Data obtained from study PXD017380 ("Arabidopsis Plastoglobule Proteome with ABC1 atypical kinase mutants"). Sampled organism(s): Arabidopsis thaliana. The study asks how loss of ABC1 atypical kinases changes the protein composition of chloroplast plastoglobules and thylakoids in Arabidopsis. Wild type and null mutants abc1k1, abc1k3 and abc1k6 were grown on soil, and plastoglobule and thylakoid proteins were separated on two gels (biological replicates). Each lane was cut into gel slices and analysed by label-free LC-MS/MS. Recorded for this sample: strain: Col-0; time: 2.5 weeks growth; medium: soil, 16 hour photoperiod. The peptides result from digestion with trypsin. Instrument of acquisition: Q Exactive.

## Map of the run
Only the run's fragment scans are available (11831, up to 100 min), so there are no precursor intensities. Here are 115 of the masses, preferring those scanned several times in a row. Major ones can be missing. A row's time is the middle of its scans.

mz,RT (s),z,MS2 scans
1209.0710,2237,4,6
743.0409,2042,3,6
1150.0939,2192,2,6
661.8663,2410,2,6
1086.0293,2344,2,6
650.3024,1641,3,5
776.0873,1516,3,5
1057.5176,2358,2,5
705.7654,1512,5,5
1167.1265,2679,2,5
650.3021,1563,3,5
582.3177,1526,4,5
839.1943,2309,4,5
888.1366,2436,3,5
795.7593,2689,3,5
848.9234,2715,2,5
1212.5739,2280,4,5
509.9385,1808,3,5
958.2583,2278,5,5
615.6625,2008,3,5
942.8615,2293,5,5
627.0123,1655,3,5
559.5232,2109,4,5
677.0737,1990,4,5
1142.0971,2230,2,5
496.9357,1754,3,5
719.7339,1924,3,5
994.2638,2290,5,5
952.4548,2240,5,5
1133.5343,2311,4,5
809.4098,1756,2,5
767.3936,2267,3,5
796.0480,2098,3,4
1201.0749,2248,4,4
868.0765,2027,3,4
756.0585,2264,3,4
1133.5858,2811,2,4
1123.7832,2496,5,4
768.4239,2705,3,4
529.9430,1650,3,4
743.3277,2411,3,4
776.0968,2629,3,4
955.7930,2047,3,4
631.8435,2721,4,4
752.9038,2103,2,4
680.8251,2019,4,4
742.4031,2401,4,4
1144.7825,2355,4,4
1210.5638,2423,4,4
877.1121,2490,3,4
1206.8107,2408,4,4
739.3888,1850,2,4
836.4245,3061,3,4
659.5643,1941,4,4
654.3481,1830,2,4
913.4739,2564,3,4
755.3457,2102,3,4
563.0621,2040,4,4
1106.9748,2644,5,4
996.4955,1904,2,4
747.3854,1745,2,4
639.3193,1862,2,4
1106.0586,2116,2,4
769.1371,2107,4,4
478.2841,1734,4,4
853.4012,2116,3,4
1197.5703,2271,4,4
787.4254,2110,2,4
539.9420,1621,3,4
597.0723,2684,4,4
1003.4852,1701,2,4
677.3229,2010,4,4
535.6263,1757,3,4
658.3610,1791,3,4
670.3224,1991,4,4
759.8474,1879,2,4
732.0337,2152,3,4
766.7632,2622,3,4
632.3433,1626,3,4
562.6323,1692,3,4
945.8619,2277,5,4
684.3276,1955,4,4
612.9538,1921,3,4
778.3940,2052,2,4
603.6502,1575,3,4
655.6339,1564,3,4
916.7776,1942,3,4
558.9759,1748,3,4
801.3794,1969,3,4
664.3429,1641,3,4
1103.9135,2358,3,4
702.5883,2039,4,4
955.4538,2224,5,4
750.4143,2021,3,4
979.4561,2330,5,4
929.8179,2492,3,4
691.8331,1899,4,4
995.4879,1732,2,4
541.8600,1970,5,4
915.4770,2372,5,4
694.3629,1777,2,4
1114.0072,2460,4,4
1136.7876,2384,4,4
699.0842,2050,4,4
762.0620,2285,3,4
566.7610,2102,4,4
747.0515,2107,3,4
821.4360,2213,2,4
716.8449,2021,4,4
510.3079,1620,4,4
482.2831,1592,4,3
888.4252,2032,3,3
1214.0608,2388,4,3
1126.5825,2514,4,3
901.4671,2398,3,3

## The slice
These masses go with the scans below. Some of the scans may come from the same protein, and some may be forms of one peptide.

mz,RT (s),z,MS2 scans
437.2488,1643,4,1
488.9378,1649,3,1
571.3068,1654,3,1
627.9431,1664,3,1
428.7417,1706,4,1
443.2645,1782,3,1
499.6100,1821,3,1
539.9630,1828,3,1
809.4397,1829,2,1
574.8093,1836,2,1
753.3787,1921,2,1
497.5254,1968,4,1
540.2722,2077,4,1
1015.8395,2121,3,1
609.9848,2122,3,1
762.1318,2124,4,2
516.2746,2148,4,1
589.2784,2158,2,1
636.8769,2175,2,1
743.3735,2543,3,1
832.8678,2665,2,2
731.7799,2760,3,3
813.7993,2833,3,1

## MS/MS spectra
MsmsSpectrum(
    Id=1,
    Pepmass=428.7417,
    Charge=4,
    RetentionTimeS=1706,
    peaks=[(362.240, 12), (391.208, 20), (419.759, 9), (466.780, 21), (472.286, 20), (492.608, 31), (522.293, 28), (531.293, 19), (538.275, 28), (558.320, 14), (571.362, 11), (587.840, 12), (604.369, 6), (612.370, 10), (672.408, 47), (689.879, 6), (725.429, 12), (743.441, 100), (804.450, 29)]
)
Likeliest peptide: HVPGFIEKAEELKSK, probability 99%
From: Peroxiredoxin-2B (PRXIIB, Q9XEX2)
Annotated peaks:
| m/z | ion |
|---|---|
| 362.240 | y3 |
| 391.208 | b4 |
| 466.780 | y8++ |
| 492.608 | y13+++ |
| 522.293 | y9-H2O++ |
| 531.293 | y9++ |
| 538.275 | b5 |
| 587.840 | y10++ |
| 604.369 | y5 |
| 689.879 | y12++ |
| 804.450 | y7 |

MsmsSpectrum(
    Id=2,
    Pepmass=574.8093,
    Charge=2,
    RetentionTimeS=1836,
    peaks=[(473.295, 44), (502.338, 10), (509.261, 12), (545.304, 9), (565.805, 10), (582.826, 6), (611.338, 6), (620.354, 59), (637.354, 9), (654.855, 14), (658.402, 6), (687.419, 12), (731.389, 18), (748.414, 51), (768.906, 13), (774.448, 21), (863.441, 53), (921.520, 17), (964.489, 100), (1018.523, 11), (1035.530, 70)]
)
Likeliest peptide: LATDQFGLQR, probability 99%
From: Protease Do-like 5, chloroplastic (DEGP5, Q9SEL7)
Annotated peaks:
| m/z | ion |
|---|---|
| 509.261 | y9-H2O++ |
| 565.805 | parent-H2O++ |
| 620.354 | y5 |
| 731.389 | y6-NH3 |
| 748.414 | y6 |
| 863.441 | y7 |
| 964.489 | y8 |
| 1035.530 | y9 |
Further peaks fit a co-eluting peptide: GQDLSGKDFSGQTLIR (3+, m/z 574.63): y4 502.338, y6 687.419, y7 774.448, y8 921.520

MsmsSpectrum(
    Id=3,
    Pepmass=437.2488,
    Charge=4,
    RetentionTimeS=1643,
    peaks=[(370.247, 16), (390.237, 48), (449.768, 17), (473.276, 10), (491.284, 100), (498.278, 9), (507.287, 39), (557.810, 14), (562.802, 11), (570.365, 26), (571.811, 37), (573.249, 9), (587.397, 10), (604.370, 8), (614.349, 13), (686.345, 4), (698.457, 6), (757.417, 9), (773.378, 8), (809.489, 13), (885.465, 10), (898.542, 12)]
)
Likeliest peptide: KQLSLKEADEITAATK, probability 99%
From: Acyl carrier protein 3, chloroplastic (ACP3, P25702) (or a close relative)
Annotated peaks:
| m/z | ion |
|---|---|
| 370.247 | b3 |
| 390.237 | y4 |
| 473.276 | y5-H2O |
| 491.284 | y5 |
| 498.278 | b9-H2O++ |
| 507.287 | b9++ |
| 562.802 | b10-H2O++ |
| 570.365 | b5 |
| 571.811 | b10++ |
| 604.370 | y6 |
| 698.457 | b6 |
| 809.489 | b7-H2O |
| 898.542 | b8 |

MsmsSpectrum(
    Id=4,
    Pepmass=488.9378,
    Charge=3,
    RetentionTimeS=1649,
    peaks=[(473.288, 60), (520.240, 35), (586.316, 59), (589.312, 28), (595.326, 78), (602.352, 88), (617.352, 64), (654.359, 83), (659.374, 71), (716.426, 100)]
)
Likeliest peptide: FKEDTKVDEILK, probability 90%
From: Stress-response A/B barrel domain-containing protein At5g22580 (At5g22580, Q9FK81)
Annotated peaks:
| m/z | ion |
|---|---|
| 473.288 | y8++ |
| 520.240 | b4 |
| 586.316 | y10-H2O++ |
| 595.326 | y10++ |
| 617.352 | y5 |
| 659.374 | y11++ |
| 716.426 | y6 |

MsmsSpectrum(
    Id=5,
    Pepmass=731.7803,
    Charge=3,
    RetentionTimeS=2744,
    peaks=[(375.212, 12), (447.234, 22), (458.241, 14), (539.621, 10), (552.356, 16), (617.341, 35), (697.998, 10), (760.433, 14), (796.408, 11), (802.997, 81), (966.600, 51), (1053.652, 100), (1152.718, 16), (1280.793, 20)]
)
Likeliest peptide: NFLTLPNIKVPLILGIWGGK, probability 90%
From: Ribulose bisphosphate carboxylase/oxygenase activase, chloroplastic (RCA, P10896)
Annotated peaks:
| m/z | ion |
|---|---|
| 447.234 | y4 |
| 458.241 | b4-H2O |
| 617.341 | y6 |
| 802.997 | y15++ |
| 966.600 | y18++ |
| 1053.652 | y10 |
| 1152.718 | y11 |
| 1280.793 | y12 |

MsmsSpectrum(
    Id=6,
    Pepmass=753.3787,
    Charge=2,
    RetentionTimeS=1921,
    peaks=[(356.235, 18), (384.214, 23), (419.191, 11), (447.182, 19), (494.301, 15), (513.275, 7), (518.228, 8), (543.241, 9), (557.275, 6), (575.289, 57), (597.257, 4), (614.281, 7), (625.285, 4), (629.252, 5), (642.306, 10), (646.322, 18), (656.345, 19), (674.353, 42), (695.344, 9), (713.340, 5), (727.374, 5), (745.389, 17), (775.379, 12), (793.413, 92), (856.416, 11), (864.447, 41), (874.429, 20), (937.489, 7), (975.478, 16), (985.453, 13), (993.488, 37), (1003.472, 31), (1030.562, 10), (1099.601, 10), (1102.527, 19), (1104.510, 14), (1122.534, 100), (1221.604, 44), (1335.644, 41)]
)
Likeliest peptide: AVNVEEAPSDFKVT, probability 99%
From: Peroxiredoxin-2F, mitochondrial (PRXIIF, Q9M7T0)
Annotated peaks:
| m/z | ion |
|---|---|
| 494.301 | y4 |
| 513.275 | b5 |
| 625.285 | b6-NH3 |
| 642.306 | b6 |
| 674.353 | int(PSDFKV) |
| 695.344 | b7-H2O |
| 713.340 | b7 |
| 793.413 | y7 |
| 864.447 | y8 |
| 975.478 | y9-H2O |
| 993.488 | y9 |
| 1104.510 | y10-H2O |
| 1122.534 | y10 |
| 1221.604 | y11 |
| 1335.644 | y12 |

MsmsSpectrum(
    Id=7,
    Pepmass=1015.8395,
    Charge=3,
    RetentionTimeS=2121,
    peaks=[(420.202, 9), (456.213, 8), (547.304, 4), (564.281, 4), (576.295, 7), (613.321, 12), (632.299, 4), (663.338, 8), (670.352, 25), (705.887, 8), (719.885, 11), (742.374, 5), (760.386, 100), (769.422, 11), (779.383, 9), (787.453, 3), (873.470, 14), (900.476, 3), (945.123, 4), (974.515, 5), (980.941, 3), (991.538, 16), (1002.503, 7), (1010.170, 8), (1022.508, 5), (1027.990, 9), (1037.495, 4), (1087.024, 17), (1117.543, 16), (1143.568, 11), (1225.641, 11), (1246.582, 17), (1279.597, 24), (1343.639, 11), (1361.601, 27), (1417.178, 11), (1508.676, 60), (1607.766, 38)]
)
Likeliest peptide: IVFKNNAGFPHNVVFDEDEIPSGVDASK, probability 99%
From: Plastocyanin minor isoform, chloroplastic (PETE, P11490)
Annotated peaks:
| m/z | ion |
|---|---|
| 420.202 | y4 |
| 456.213 | int(PSGVD) |
| 547.304 | int(PHNVV) |
| 576.295 | y6 |
| 613.321 | b11++ |
| 663.338 | y7 |
| 670.352 | b12++ |
| 719.885 | b13++ |
| 742.374 | y8-H2O |
| 760.386 | y8 |
| 769.422 | b14++ |
| 787.453 | b7 |
| 873.470 | y9 |
| 900.476 | b16++ |
| 945.123 | y26+++ |
| 974.515 | b9-NH3 |
| 991.538 | b9 |
| 1002.503 | y10 |
| 1010.170 | parent-NH3+++ |
| 1022.508 | b18++ |
| 1027.990 | y19++ |
| 1087.024 | b19++ |
| 1117.543 | y11 |
| 1143.568 | b20++ |
| 1225.641 | b11 |
| 1246.582 | y12 |
| 1279.597 | y24++ |
| 1343.639 | y25++ |
| 1361.601 | y13 |
| 1417.178 | y26++ |
| 1508.676 | y14 |
| 1607.766 | y15 |

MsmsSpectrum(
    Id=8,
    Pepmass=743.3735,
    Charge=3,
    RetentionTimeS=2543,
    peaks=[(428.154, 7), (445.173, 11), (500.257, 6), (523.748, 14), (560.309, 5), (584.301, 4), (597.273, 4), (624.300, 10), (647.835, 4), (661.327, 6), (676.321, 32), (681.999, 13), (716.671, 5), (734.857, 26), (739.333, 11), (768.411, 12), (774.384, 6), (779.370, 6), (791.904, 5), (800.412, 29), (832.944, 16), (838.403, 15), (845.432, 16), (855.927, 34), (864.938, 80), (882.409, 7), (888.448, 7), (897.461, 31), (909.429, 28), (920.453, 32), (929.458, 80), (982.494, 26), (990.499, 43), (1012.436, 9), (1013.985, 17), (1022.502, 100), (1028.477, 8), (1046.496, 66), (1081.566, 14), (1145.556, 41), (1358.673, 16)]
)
Likeliest peptide: AIWEELQNVVHAVDQM(ox)TTK, probability 99%
From: Protein BOLA4, chloroplastic/mitochondrial (BOLA4, Q9LF68)
Annotated peaks:
| m/z | ion |
|---|---|
| 445.173 | int(WEE) |
| 500.257 | b4 |
| 523.748 | y9++ |
| 560.309 | y5-CH4SO |
| 624.300 | y5 |
| 681.999 | y17+++ |
| 734.857 | y13-H2O++ |
| 739.333 | y6 |
| 768.411 | y14-CH4SO++ |
| 791.904 | y14-NH3++ |
| 800.412 | y14++ |
| 838.403 | y7 |
| 855.927 | y15-H2O++ |
| 864.938 | y15++ |
| 897.461 | y16-CH4SO++ |
| 909.429 | y8 |
| 920.453 | y16-H2O++ |
| 929.458 | y16++ |
| 982.494 | y9-CH4SO |
| 990.499 | y17-CH4SO++ |
| 1013.985 | y17-NH3++ |
| 1022.502 | y17++ |
| 1028.477 | y9-H2O |
| 1046.496 | y9 |
| 1081.566 | y10-CH4SO |
| 1145.556 | y10 |
| 1358.673 | y12 |

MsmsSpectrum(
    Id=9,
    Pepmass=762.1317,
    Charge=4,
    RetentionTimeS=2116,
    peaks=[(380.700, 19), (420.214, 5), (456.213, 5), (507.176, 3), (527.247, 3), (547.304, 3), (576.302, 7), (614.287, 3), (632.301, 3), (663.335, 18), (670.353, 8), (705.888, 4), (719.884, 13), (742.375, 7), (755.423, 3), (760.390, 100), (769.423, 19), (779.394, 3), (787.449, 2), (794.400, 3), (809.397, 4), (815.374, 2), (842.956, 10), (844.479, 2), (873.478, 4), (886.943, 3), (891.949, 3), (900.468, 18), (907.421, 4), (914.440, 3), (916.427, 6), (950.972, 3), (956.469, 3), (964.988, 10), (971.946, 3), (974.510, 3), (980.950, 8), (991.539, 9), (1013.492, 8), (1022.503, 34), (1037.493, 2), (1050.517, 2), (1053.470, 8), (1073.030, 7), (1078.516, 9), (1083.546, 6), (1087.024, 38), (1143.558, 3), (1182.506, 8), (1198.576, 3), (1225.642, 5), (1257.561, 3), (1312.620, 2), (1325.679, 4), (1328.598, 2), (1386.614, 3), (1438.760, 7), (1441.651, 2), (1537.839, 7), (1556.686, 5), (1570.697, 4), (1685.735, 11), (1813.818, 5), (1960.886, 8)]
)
The same neutral mass as scan 7, in a different charge state and at about the same time. Shared peaks include that scan's b16++, b18++, b19++, b20++, y6, y7, y8 and y9.
Likeliest peptide: IVFKNNAGFPHNVVFDEDEIPSGVDASK, probability 99%
From: Plastocyanin minor isoform, chloroplastic (PETE, P11490)
Annotated peaks:
| m/z | ion |
|---|---|
| 380.700 | y8++ |
| 420.214 | y4 |
| 456.213 | int(PSGVD) |
| 507.176 | int(FDED) |
| 527.247 | int(PSGVDA) |
| 547.304 | int(PHNVV) |
| 576.302 | y6 |
| 663.335 | y7 |
| 670.353 | b12++ |
| 719.884 | b13++ |
| 742.375 | y8-H2O |
| 760.390 | y8 |
| 769.423 | b14++ |
| 787.449 | b7 |
| 815.374 | y23+++ |
| 842.956 | b15++ |
| 844.479 | b8 |
| 873.478 | y9 |
| 891.949 | b16-NH3++ |
| 900.468 | b16++ |
| 914.440 | b25+++ |
| 956.469 | b17-NH3++ |
| 964.988 | b17++ |
| 974.510 | b9-NH3 |
| 991.539 | b9 |
| 1013.492 | b18-H2O++ |
| 1022.503 | b18++ |
| 1078.516 | b19-NH3++ |
| 1087.024 | b19++ |
| 1143.558 | b20++ |
| 1225.642 | b11 |
| 1438.760 | b13 |
| 1537.839 | b14 |

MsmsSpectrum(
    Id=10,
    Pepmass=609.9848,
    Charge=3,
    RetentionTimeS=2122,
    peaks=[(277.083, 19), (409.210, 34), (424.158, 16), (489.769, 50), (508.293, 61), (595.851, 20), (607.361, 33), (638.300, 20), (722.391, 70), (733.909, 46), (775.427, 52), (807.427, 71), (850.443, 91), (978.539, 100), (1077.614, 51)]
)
Likeliest peptide: DVM(ox)EFLVKQDVVAYR, probability 99%
From: Thylakoid lumenal 17.9 kDa protein, chloroplastic (At4g24930, Q9SW33)
Annotated peaks:
| m/z | ion |
|---|---|
| 424.158 | int(M(ox)EF) |
| 489.769 | y8++ |
| 508.293 | y4 |
| 595.851 | y10++ |
| 607.361 | y5 |
| 722.391 | y6 |
| 733.909 | y12++ |
| 775.427 | y13-CH4SO++ |
| 807.427 | y13++ |
| 850.443 | y7 |
| 978.539 | y8 |
| 1077.614 | y9 |

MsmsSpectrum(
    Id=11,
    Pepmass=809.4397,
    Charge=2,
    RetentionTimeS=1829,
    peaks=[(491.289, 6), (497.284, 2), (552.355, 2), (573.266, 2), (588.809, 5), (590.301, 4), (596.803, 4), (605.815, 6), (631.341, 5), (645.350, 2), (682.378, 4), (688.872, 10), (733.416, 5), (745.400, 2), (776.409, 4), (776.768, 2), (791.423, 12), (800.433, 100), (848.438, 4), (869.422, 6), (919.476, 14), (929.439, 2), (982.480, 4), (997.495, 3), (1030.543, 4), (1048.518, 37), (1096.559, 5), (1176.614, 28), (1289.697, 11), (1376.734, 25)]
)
Likeliest peptide: QLSLKEADEITAATK, probability 99%
From: Acyl carrier protein 3, chloroplastic (ACP3, P25702) (or a close relative)
Annotated peaks:
| m/z | ion |
|---|---|
| 491.289 | y5 |
| 552.355 | b5-H2O |
| 588.809 | y11++ |
| 605.815 | b11-H2O++ |
| 645.350 | y12++ |
| 682.378 | b6-NH3 |
| 688.872 | y13++ |
| 733.416 | y7 |
| 745.400 | y14++ |
| 800.433 | parent-H2O++ |
| 848.438 | y8 |
| 919.476 | y9 |
| 997.495 | b9-NH3 |
| 1048.518 | y10 |
| 1176.614 | y11 |
| 1289.697 | y12 |
| 1376.734 | y13 |

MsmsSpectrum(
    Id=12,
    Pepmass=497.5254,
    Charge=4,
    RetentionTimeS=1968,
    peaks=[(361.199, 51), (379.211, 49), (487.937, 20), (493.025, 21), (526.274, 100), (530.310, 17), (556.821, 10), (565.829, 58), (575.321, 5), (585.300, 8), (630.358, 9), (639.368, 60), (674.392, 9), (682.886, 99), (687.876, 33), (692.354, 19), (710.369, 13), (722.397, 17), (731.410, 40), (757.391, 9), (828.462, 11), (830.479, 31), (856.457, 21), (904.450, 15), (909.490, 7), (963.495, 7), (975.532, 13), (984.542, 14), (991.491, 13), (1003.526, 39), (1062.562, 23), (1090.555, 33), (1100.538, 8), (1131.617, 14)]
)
Likeliest peptide: HLQFPSFADRLETAVKK, probability 90%
From: hypothetical protein (AT9943_LOCUS17567, A0A7G2F3G0)
Annotated peaks:
| m/z | ion |
|---|---|
| 361.199 | b3-H2O |
| 379.211 | b3 |
| 487.937 | y13+++ |
| 493.025 | parent-H2O++++ |
| 526.274 | b4 |
| 530.310 | y9++ |
| 556.821 | y10-H2O++ |
| 565.829 | y10++ |
| 630.358 | y11-H2O++ |
| 639.368 | y11++ |
| 682.886 | y12++ |
| 692.354 | b6-H2O |
| 710.369 | b6 |
| 722.397 | y13-H2O++ |
| 731.410 | y13++ |

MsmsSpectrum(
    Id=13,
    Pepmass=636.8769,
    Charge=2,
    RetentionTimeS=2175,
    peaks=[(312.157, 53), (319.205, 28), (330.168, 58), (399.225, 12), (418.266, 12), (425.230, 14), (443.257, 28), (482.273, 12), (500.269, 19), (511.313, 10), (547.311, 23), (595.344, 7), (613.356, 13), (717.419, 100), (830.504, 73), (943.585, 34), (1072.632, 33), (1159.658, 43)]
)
Likeliest peptide: LSELLGIEVTKA, probability 99%
From: Phosphoglycerate kinase 1, chloroplastic (PGK1, Q9LD57)
Annotated peaks:
| m/z | ion |
|---|---|
| 312.157 | b3-H2O |
| 330.168 | b3 |
| 399.225 | int(GIEV) |
| 418.266 | y4 |
| 443.257 | b4 |
| 547.311 | y5 |
| 595.344 | b6-H2O |
| 613.356 | b6 |
| 717.419 | y7 |
| 830.504 | y8 |
| 943.585 | y9 |
| 1072.632 | y10 |
| 1159.658 | y11 |

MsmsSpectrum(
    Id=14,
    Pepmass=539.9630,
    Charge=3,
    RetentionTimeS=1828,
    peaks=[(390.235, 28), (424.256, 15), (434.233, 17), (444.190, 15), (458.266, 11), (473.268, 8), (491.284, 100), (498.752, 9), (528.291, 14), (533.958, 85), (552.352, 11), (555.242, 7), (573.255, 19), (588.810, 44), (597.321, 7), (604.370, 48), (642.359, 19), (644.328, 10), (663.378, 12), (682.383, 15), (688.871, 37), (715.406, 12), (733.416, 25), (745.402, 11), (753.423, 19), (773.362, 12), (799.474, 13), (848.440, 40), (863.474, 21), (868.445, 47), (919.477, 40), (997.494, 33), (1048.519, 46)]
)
Same neutral mass as scan 11, at another charge and at about the same time. Shared peaks include scan 11's y5, y7, y8, y9, y10, y11++ and y13++.
Likeliest peptide: QLSLKEADEITAATK, probability 99%
From: Acyl carrier protein 3, chloroplastic (ACP3, P25702) (or a close relative)
Annotated peaks:
| m/z | ion |
|---|---|
| 390.235 | y4 |
| 424.256 | b4-H2O |
| 434.233 | b8-H2O++ |
| 473.268 | y5-H2O |
| 491.284 | y5 |
| 498.752 | b9-H2O++ |
| 533.958 | parent-H2O+++ |
| 552.352 | b5-H2O |
| 588.810 | y11++ |
| 604.370 | y6 |
| 682.383 | b6-NH3 |
| 688.871 | y13++ |
| 715.406 | y7-H2O |
| 733.416 | y7 |
| 753.423 | b7-NH3 |
| 848.440 | y8 |
| 868.445 | b8-NH3 |
| 919.477 | y9 |
| 997.494 | b9-NH3 |
| 1048.519 | y10 |

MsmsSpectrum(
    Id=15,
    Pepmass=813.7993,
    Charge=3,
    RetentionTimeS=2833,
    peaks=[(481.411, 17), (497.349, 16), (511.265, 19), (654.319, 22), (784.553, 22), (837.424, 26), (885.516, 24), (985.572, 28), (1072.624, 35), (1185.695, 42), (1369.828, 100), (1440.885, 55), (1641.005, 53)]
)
Likeliest peptide: AQSIATVEQAAALIEELLLEKAK, probability 60%
From: Acyl carrier protein 3, chloroplastic (ACP3, P25702), if the peptide is right
Annotated peaks:
| m/z | ion |
|---|---|
| 1072.624 | y9 |
| 1185.695 | y10 |
| 1369.828 | y12 |
| 1440.885 | y13 |

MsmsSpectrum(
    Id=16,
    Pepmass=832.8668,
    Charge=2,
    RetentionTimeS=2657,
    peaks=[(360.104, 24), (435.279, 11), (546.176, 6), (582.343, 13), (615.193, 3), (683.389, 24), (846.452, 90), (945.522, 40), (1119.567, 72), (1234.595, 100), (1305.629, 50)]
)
Likeliest peptide: (ac)-MADADPSSGEQIVM(ox)R, probability 55% or (ac)-M(ox)ADADPSSGEQIVMR, probability 5%
From: Myb-like domain-containing protein (AXX17_At2g32260, A0A178VNY4), if the peptide is right
Annotated peaks for the first candidate:
| m/z | ion |
|---|---|
| 546.176 | b5 |
| 1119.567 | y10 |
| 1234.595 | y11 |
| 1305.629 | y12 |

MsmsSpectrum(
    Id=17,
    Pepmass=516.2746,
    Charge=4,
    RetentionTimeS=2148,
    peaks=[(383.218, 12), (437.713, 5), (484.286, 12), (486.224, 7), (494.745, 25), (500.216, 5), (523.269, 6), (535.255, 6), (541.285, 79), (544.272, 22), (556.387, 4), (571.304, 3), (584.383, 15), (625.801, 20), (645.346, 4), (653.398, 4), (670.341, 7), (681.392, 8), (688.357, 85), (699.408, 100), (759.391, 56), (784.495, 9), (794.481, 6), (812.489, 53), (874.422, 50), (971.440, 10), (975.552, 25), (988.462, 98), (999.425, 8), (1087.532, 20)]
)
Likeliest peptide: KLASLADLYVNDAFGTAHR, probability 99%
From: Phosphoglycerate kinase 1, chloroplastic (PGK1, Q9LD57) (or a close relative)
Annotated peaks:
| m/z | ion |
|---|---|
| 383.218 | y3 |
| 437.713 | y8++ |
| 486.224 | y9-NH3++ |
| 523.269 | y5-H2O |
| 541.285 | y5 |
| 544.272 | y10++ |
| 556.387 | a6 |
| 584.383 | b6 |
| 625.801 | y11++ |
| 670.341 | y6-H2O |
| 681.392 | b7-H2O |
| 688.357 | y6 |
| 699.408 | b7 |
| 759.391 | y7 |
| 784.495 | a8 |
| 794.481 | b8-H2O |
| 812.489 | b8 |
| 874.422 | y8 |
| 971.440 | y9-NH3 |
| 975.552 | b9 |
| 988.462 | y9 |
| 1087.532 | y10 |

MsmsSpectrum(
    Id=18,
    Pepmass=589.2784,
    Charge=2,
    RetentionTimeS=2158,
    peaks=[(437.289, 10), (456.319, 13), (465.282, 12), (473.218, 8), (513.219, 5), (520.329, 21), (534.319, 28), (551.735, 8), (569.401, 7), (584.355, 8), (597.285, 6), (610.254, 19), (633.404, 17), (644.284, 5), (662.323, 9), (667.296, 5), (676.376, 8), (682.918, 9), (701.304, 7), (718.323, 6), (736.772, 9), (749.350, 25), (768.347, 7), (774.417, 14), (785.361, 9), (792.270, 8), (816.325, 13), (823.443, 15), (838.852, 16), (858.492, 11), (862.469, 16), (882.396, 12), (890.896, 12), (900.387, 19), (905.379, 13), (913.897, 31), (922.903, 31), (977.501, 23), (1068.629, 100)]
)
Likeliest peptide: unidentified

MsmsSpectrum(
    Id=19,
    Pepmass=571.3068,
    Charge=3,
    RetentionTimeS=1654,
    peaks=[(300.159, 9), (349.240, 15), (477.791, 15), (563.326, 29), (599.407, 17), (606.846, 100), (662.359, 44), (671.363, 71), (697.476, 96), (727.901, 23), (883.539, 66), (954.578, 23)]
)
Likeliest peptide: AGELESGNAGEPAKLIR, probability 90%
From: Ribulose bisphosphate carboxylase/oxygenase activase, chloroplastic (RCA, P10896)
Annotated peaks:
| m/z | ion |
|---|---|
| 300.159 | int(GEL) |
| 349.240 | y6++ |
| 477.791 | y9++ |
| 563.326 | y11++ |
| 606.846 | y12++ |
| 662.359 | y13-H2O++ |
| 671.363 | y13++ |
| 697.476 | y6 |
| 727.901 | y14++ |
| 883.539 | y8 |
| 954.578 | y9 |

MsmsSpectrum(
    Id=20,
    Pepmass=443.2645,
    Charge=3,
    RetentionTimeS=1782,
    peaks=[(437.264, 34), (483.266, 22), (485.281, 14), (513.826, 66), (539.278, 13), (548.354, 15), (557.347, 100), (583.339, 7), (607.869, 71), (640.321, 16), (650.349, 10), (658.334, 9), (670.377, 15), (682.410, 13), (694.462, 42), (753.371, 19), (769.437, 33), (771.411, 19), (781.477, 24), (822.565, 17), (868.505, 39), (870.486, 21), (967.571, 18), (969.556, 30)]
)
Likeliest peptide: (ac)-ATSGFKHLVVVK, probability 90%
From: Stress-response A/B barrel domain-containing protein At5g22580 (At5g22580, Q9FK81)
Annotated peaks:
| m/z | ion |
|---|---|
| 437.264 | parent-H2O+++ |
| 483.266 | b9-H2O++ |
| 513.826 | y9++ |
| 557.347 | y10++ |
| 607.869 | y11++ |
| 694.462 | y6 |
| 753.371 | b7-H2O |
| 822.565 | y7 |

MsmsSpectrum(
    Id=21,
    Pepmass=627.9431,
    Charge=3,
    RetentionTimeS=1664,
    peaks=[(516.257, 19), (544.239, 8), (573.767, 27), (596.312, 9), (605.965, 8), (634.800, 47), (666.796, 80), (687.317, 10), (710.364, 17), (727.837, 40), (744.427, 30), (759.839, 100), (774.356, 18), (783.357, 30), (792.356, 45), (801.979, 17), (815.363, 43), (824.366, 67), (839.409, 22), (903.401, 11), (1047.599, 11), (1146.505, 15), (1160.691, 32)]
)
Likeliest peptide: SFEWGEDKESHDM(ox)LR, probability 99%
From: Stress-response A/B barrel domain-containing protein At5g22580 (At5g22580, Q9FK81)
Annotated peaks:
| m/z | ion |
|---|---|
| 516.257 | y8++ |
| 573.767 | y9++ |
| 634.800 | y11-CH4SO++ |
| 666.796 | y11++ |
| 687.317 | y5 |
| 710.364 | y6-CH4SO |
| 727.837 | y12-CH4SO++ |
| 759.839 | y12++ |
| 774.356 | y6 |
| 792.356 | y13-CH4SO++ |
| 815.363 | y13-H2O++ |
| 824.366 | y13++ |
| 903.401 | y7 |
| 1146.505 | y9 |

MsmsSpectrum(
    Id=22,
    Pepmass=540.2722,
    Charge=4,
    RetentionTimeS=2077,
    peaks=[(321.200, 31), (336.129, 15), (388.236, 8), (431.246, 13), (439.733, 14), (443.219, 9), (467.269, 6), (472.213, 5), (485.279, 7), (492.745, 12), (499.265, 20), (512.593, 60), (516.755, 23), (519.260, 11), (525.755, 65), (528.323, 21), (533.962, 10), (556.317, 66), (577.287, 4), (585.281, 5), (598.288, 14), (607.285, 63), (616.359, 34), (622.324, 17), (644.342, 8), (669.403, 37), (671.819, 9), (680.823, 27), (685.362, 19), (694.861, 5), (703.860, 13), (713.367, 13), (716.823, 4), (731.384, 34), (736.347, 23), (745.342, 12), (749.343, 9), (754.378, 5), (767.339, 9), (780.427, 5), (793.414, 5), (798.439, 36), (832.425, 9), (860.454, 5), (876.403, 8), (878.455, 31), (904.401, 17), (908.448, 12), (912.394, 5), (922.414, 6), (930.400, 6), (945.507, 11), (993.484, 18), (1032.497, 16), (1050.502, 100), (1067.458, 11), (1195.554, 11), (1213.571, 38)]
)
Likeliest peptide: LGAKDAIEFYGDFDGKFHK, probability 99%
From: Peroxiredoxin-2F, mitochondrial (PRXIIF, Q9M7T0)
Annotated peaks:
| m/z | ion |
|---|---|
| 431.246 | y3 |
| 439.733 | y7++ |
| 467.269 | b5-H2O |
| 485.279 | b5 |
| 516.755 | y9-H2O++ |
| 525.755 | y9++ |
| 556.317 | b6 |
| 598.288 | y10-H2O++ |
| 607.285 | y10++ |
| 616.359 | y5 |
| 669.403 | b7 |
| 671.819 | y11-H2O++ |
| 680.823 | y11++ |
| 713.367 | y6-H2O |
| 731.384 | y6 |
| 736.347 | y12-H2O++ |
| 745.342 | y12++ |
| 780.427 | b8-H2O |
| 798.439 | b8 |
| 860.454 | y7-H2O |
| 878.455 | y7 |
| 945.507 | b9 |
| 993.484 | y8 |
| 1032.497 | y9-H2O |
| 1050.502 | y9 |
| 1195.554 | y10-H2O |
| 1213.571 | y10 |

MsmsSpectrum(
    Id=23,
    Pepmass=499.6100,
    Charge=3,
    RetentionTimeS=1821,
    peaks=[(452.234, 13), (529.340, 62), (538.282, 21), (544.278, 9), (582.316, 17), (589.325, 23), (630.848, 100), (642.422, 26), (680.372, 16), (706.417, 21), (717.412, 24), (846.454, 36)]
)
Relative to scan 1, the neutral mass is about 215.13 Da lighter. Shared peaks include scan 1's b5. Shifted by that mass, divided by the ion's charge: scan 1's y7 to 589.325 (y5 here), y12++ to 582.316 (y10++ here).
Likeliest peptide: HVPGFIEKAEELK, probability 99%
From: Peroxiredoxin-2B (PRXIIB, Q9XEX2)
Annotated peaks:
| m/z | ion |
|---|---|
| 538.282 | b5 |
| 544.278 | int(PGFIE) |
| 582.316 | y10++ |
| 589.325 | y5 |
| 630.848 | y11++ |
| 680.372 | y12++ |
| 717.412 | y6 |
| 846.454 | y7 |

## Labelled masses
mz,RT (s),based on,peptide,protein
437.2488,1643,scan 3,KQLSLKEADEITAATK,ACP3 (or a close relative)
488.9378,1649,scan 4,FKEDTKVDEILK,At5g22580
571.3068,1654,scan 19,AGELESGNAGEPAKLIR,RCA
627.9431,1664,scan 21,SFEWGEDKESHDM(ox)LR,At5g22580
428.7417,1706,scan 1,HVPGFIEKAEELKSK,PRXIIB
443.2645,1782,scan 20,(ac)-ATSGFKHLVVVK,At5g22580
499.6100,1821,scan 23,HVPGFIEKAEELK,PRXIIB
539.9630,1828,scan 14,QLSLKEADEITAATK,ACP3 (or a close relative)
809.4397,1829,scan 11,QLSLKEADEITAATK,ACP3 (or a close relative)
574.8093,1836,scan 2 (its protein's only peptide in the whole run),LATDQFGLQR,DEGP5 (rests on one peptide)
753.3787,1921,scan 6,AVNVEEAPSDFKVT,PRXIIF
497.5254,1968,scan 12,HLQFPSFADRLETAVKK,hypothetical protein (A0A7G2F3G0)
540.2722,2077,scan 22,LGAKDAIEFYGDFDGKFHK,PRXIIF
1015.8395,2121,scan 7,IVFKNNAGFPHNVVFDEDEIPSGVDASK,PETE
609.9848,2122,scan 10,DVM(ox)EFLVKQDVVAYR,At4g24930
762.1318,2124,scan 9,IVFKNNAGFPHNVVFDEDEIPSGVDASK,PETE
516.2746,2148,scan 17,KLASLADLYVNDAFGTAHR,PGK1 (or a close relative)
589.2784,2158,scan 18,unknown,-
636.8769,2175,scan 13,LSELLGIEVTKA,PGK1
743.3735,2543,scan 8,AIWEELQNVVHAVDQM(ox)TTK,BOLA4
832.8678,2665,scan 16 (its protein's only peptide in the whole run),(ac)-MADADPSSGEQIVM(ox)R (uncertain),"Myb-like domain-containing protein (A0A178VNY4), if the peptide is right (rests on one peptide)"
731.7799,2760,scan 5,NFLTLPNIKVPLILGIWGGK,RCA
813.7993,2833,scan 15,AQSIATVEQAAALIEELLLEKAK (uncertain),"ACP3, if the peptide is right"

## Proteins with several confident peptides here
- Scans 1 and 23: 2 peptides of Peroxiredoxin-2B (PRXIIB, Q9XEX2). These scans cover residues 55-69 of its 162 residues.
- Scans 3, 11 and 14: 2 peptides of Acyl carrier protein 3, chloroplastic (ACP3, P25702). These scans cover residues 68-83 of its 136 residues. Each could also come from a close relative. Scan 15 may belong here too.
- Scans 4, 20 and 21: 3 peptides of Stress-response A/B barrel domain-containing protein At5g22580 (At5g22580, Q9FK81). These scans cover residues 2-25 and 39-53 of its 111 residues.
- Scans 5 and 19: 2 peptides of Ribulose bisphosphate carboxylase/oxygenase activase, chloroplastic (RCA, P10896). These scans cover residues 148-167 and 191-207 of its 474 residues.
- Scans 6 and 22: 2 peptides of Peroxiredoxin-2F, mitochondrial (PRXIIF, Q9M7T0). These scans cover residues 130-148 and 179-192 of its 201 residues.
- Scans 13 and 17: 2 peptides of Phosphoglycerate kinase 1, chloroplastic (PGK1, Q9LD57). These scans cover residues 159-170 and 212-230 of its 481 residues. 1 of the peptides could also come from a close relative.